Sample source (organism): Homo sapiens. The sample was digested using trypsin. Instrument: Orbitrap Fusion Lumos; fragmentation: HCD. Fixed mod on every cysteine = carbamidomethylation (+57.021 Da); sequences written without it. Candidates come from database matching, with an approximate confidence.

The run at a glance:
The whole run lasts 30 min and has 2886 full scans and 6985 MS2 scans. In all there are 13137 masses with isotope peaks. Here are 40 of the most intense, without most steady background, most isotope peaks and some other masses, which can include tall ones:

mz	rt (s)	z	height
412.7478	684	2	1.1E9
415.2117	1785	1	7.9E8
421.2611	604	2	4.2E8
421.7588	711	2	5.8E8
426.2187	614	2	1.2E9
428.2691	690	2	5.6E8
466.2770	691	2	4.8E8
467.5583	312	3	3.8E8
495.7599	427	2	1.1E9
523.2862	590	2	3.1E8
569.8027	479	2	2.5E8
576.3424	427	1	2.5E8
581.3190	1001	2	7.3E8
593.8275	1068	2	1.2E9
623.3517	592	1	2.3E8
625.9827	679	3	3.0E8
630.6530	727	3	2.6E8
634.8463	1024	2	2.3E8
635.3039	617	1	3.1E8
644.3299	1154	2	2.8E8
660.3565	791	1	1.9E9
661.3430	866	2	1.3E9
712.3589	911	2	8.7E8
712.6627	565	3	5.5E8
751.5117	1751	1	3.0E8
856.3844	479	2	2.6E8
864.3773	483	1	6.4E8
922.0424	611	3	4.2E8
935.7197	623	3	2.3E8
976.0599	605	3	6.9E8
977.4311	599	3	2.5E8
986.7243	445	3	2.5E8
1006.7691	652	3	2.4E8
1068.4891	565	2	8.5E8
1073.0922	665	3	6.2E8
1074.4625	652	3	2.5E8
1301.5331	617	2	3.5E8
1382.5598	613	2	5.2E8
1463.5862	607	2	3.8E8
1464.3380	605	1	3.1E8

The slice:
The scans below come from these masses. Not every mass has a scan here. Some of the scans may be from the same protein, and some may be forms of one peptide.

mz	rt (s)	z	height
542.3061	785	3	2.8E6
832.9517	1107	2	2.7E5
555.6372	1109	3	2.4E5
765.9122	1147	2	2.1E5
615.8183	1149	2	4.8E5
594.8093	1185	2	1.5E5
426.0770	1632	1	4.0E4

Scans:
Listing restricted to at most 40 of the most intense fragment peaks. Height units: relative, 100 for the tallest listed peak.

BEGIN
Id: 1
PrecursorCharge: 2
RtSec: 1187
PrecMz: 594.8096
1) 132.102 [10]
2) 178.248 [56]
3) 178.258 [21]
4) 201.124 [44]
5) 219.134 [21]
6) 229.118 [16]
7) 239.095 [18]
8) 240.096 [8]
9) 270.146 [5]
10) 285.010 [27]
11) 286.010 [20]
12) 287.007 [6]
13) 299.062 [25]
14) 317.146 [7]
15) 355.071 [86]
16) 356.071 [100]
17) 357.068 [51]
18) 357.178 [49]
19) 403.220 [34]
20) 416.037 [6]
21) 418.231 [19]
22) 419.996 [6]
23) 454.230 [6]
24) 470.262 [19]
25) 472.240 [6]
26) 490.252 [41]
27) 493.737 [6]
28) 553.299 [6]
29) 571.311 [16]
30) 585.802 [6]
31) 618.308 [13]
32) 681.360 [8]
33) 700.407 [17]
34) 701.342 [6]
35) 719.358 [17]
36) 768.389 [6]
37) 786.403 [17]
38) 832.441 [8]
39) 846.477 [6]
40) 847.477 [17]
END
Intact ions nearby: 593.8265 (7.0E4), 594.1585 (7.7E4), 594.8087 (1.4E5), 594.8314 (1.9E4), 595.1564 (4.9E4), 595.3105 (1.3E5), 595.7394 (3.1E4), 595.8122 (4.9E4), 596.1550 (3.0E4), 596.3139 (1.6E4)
Ion assignments: 490.252: y5 | 719.358: y7 | 832.441: y8 | 229.118: b2 | 357.178: b3 | 470.262: b4 | 472.240: y5-H2O | 701.342: y7-H2O | 681.360: b6-H2O | 201.124: a2 | 585.802: parent-H2O(2+)
Best hit: EVQLQTTIEGA
Probability: 0.50
Lower-ranked matches: EVQLTQTIEGA (0.10)
The peaks leave doubt about the order of one residue pair.
Protein: Titin (TTN, Q8WZ42), if the peptide is right

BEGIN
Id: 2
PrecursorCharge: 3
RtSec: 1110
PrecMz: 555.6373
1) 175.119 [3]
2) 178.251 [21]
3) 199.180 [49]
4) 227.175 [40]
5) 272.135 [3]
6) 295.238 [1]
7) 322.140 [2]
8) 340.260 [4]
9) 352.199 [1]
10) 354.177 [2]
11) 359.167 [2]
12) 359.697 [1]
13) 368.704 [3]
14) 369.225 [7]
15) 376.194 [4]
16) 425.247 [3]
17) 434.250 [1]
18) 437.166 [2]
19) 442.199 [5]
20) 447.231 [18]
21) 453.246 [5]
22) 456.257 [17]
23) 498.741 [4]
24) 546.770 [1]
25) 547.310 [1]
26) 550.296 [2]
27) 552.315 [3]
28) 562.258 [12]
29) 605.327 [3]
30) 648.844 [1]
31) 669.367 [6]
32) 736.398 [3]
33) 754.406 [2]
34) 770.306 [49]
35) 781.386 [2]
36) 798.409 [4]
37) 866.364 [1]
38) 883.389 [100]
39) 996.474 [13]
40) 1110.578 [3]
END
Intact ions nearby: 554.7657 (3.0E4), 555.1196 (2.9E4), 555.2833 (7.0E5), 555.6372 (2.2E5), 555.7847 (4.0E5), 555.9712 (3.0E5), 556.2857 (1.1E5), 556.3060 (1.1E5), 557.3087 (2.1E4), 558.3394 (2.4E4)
Ion assignments: 175.119: y1 | 369.225: y3 | 456.257: y4 | 669.367: y6 | 798.409: y7 | 354.177: b4 | 453.246: b5 | 552.315: b6 | 754.406: b8 | 1110.578: b11 | 352.199: y3-NH3 | 781.386: y7-NH3 | 736.398: b8-H2O | 425.247: a5
Best hit: PAQGVVTTLENVSPPR
Probability: 0.90
Protein: Fibronectin (FN1, P02751)

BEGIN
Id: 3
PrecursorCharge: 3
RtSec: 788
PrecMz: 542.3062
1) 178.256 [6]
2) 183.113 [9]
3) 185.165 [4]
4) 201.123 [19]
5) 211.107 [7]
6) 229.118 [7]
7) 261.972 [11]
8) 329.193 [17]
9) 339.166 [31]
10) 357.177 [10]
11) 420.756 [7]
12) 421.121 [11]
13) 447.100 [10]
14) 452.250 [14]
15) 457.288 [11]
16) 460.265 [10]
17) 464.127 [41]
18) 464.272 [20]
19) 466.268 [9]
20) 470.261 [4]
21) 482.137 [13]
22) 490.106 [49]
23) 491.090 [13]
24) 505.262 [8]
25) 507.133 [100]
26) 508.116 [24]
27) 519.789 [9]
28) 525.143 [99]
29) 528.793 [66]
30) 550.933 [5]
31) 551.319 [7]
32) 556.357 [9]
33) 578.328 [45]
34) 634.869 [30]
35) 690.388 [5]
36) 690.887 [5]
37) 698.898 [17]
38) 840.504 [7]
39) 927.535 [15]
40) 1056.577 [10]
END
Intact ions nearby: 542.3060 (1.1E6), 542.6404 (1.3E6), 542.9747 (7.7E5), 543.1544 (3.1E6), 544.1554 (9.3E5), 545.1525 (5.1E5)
Ion assignments: 578.328: y11(2+) | 698.898: y13(2+) | 466.268: y13(3+) | 229.118: b2 | 470.261: b4 | 690.388: y13-NH3(2+) | 211.107: b2-H2O | 452.250: b4-H2O | 201.123: a2 | 690.887: y13-NH3(2+)+i
Best hit: Q[Deamidated]VIQTPLADSLPVSR
Probability: 0.30
Protein: Myotubularin-related protein 5 (SBF1, O95248), if the peptide is right

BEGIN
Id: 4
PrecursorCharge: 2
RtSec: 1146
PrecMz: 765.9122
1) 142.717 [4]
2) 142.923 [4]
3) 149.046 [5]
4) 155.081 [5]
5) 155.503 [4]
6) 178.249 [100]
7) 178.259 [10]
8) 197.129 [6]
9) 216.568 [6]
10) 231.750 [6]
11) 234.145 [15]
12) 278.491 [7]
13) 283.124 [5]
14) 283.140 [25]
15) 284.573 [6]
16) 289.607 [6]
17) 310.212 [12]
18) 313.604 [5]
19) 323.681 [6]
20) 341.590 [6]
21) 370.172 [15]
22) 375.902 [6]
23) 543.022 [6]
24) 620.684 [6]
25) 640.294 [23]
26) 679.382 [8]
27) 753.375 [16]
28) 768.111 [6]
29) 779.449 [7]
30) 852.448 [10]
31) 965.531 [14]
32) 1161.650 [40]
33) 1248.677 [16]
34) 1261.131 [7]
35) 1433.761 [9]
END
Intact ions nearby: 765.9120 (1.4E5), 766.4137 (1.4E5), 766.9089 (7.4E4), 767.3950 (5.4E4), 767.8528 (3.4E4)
Ion assignments: 234.145: y2 | 640.294: y5 | 753.375: y6 | 852.448: y7 | 965.531: y8 | 1161.650: y10 | 1248.677: y11 | 1433.761: y13 | 155.081: b2 | 283.140: b3 | 370.172: b4 | 679.382: b7 | 197.129: internal-PV | 310.212: internal-PVL
Best hit: PGQSPVLVIYQDSK
Probability: 0.99
Protein: Immunoglobulin lambda variable 3-1 (IGLV3-1, P01715)

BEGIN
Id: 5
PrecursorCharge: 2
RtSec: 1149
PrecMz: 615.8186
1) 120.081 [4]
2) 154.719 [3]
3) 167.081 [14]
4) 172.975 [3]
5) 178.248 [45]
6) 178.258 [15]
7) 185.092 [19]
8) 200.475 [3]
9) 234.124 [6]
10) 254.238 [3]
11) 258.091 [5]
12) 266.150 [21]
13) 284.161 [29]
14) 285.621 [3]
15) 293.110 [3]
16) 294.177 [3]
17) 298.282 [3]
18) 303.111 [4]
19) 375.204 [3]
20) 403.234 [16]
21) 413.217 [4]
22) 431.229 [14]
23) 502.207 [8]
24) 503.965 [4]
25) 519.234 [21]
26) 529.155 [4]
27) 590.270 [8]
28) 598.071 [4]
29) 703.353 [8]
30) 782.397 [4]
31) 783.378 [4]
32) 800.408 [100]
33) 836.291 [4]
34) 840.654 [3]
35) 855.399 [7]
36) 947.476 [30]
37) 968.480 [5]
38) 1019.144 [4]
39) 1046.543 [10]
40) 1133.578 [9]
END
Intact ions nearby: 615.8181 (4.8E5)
Ion assignments: 519.234: y4 | 590.270: y5 | 703.353: y6 | 800.408: y7 | 947.476: y8 | 1046.543: y9 | 1133.578: y10 | 185.092: b2 | 284.161: b3 | 431.229: b4 | 502.207: y4-NH3 | 782.397: y7-H2O | 783.378: y7-NH3 | 167.081: b2-H2O | 266.150: b3-H2O | 413.217: b4-H2O | 403.234: a4 | 258.091: internal-PC | 120.081: imm. F
Best hit: PSVFPLAPCSR
Probability: 0.99
Protein: Immunoglobulin heavy constant gamma 2 (IGHG2, P01859) (or a close relative)

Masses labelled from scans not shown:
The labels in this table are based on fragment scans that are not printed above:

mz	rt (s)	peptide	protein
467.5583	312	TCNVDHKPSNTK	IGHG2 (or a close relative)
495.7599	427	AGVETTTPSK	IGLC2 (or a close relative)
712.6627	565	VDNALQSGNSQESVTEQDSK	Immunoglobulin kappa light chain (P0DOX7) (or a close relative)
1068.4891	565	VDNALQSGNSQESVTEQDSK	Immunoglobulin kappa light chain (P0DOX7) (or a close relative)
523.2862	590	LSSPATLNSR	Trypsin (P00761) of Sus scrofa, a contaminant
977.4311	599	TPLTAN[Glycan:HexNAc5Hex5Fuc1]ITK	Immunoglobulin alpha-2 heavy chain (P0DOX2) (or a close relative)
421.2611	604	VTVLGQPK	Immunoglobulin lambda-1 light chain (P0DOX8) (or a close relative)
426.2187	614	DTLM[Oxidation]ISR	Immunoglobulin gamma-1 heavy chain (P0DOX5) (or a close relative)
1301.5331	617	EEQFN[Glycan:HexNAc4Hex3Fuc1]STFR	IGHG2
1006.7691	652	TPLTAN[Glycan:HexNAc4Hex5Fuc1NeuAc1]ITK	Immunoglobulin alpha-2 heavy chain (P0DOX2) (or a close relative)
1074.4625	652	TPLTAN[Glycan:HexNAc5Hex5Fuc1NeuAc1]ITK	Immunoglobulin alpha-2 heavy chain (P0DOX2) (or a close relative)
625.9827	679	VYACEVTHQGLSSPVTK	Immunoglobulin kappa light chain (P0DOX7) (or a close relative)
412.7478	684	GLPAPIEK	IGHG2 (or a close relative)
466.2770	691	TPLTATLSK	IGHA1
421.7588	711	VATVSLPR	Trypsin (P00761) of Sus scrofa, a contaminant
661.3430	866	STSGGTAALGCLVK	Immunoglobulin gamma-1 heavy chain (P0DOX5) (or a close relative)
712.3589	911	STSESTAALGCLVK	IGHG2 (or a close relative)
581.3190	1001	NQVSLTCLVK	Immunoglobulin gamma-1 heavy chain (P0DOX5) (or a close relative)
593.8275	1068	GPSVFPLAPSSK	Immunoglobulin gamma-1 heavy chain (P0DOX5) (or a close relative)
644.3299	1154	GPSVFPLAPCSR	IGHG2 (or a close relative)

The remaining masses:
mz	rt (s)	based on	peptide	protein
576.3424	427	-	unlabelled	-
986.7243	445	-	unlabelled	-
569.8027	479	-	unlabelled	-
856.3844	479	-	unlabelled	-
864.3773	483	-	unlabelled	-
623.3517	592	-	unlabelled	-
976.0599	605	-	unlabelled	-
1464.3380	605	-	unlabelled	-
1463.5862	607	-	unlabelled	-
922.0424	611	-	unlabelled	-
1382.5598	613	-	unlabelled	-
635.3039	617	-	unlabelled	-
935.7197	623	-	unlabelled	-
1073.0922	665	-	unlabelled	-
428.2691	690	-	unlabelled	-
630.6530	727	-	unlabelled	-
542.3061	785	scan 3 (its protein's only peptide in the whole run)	Q[Deamidated]VIQTPLADSLPVSR (only a guess)	SBF1, if the peptide is right (rests on one peptide)
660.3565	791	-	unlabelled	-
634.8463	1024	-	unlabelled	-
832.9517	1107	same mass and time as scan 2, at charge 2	PAQGVVTTLENVSPPR	FN1
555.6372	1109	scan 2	PAQGVVTTLENVSPPR	FN1
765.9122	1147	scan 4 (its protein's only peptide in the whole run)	PGQSPVLVIYQDSK	IGLV3-1 (rests on one peptide)
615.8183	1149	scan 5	PSVFPLAPCSR	IGHG2 (or a close relative)
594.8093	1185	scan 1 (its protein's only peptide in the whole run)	EVQLQTTIEGA (only a guess)	TTN, if the peptide is right (rests on one peptide)
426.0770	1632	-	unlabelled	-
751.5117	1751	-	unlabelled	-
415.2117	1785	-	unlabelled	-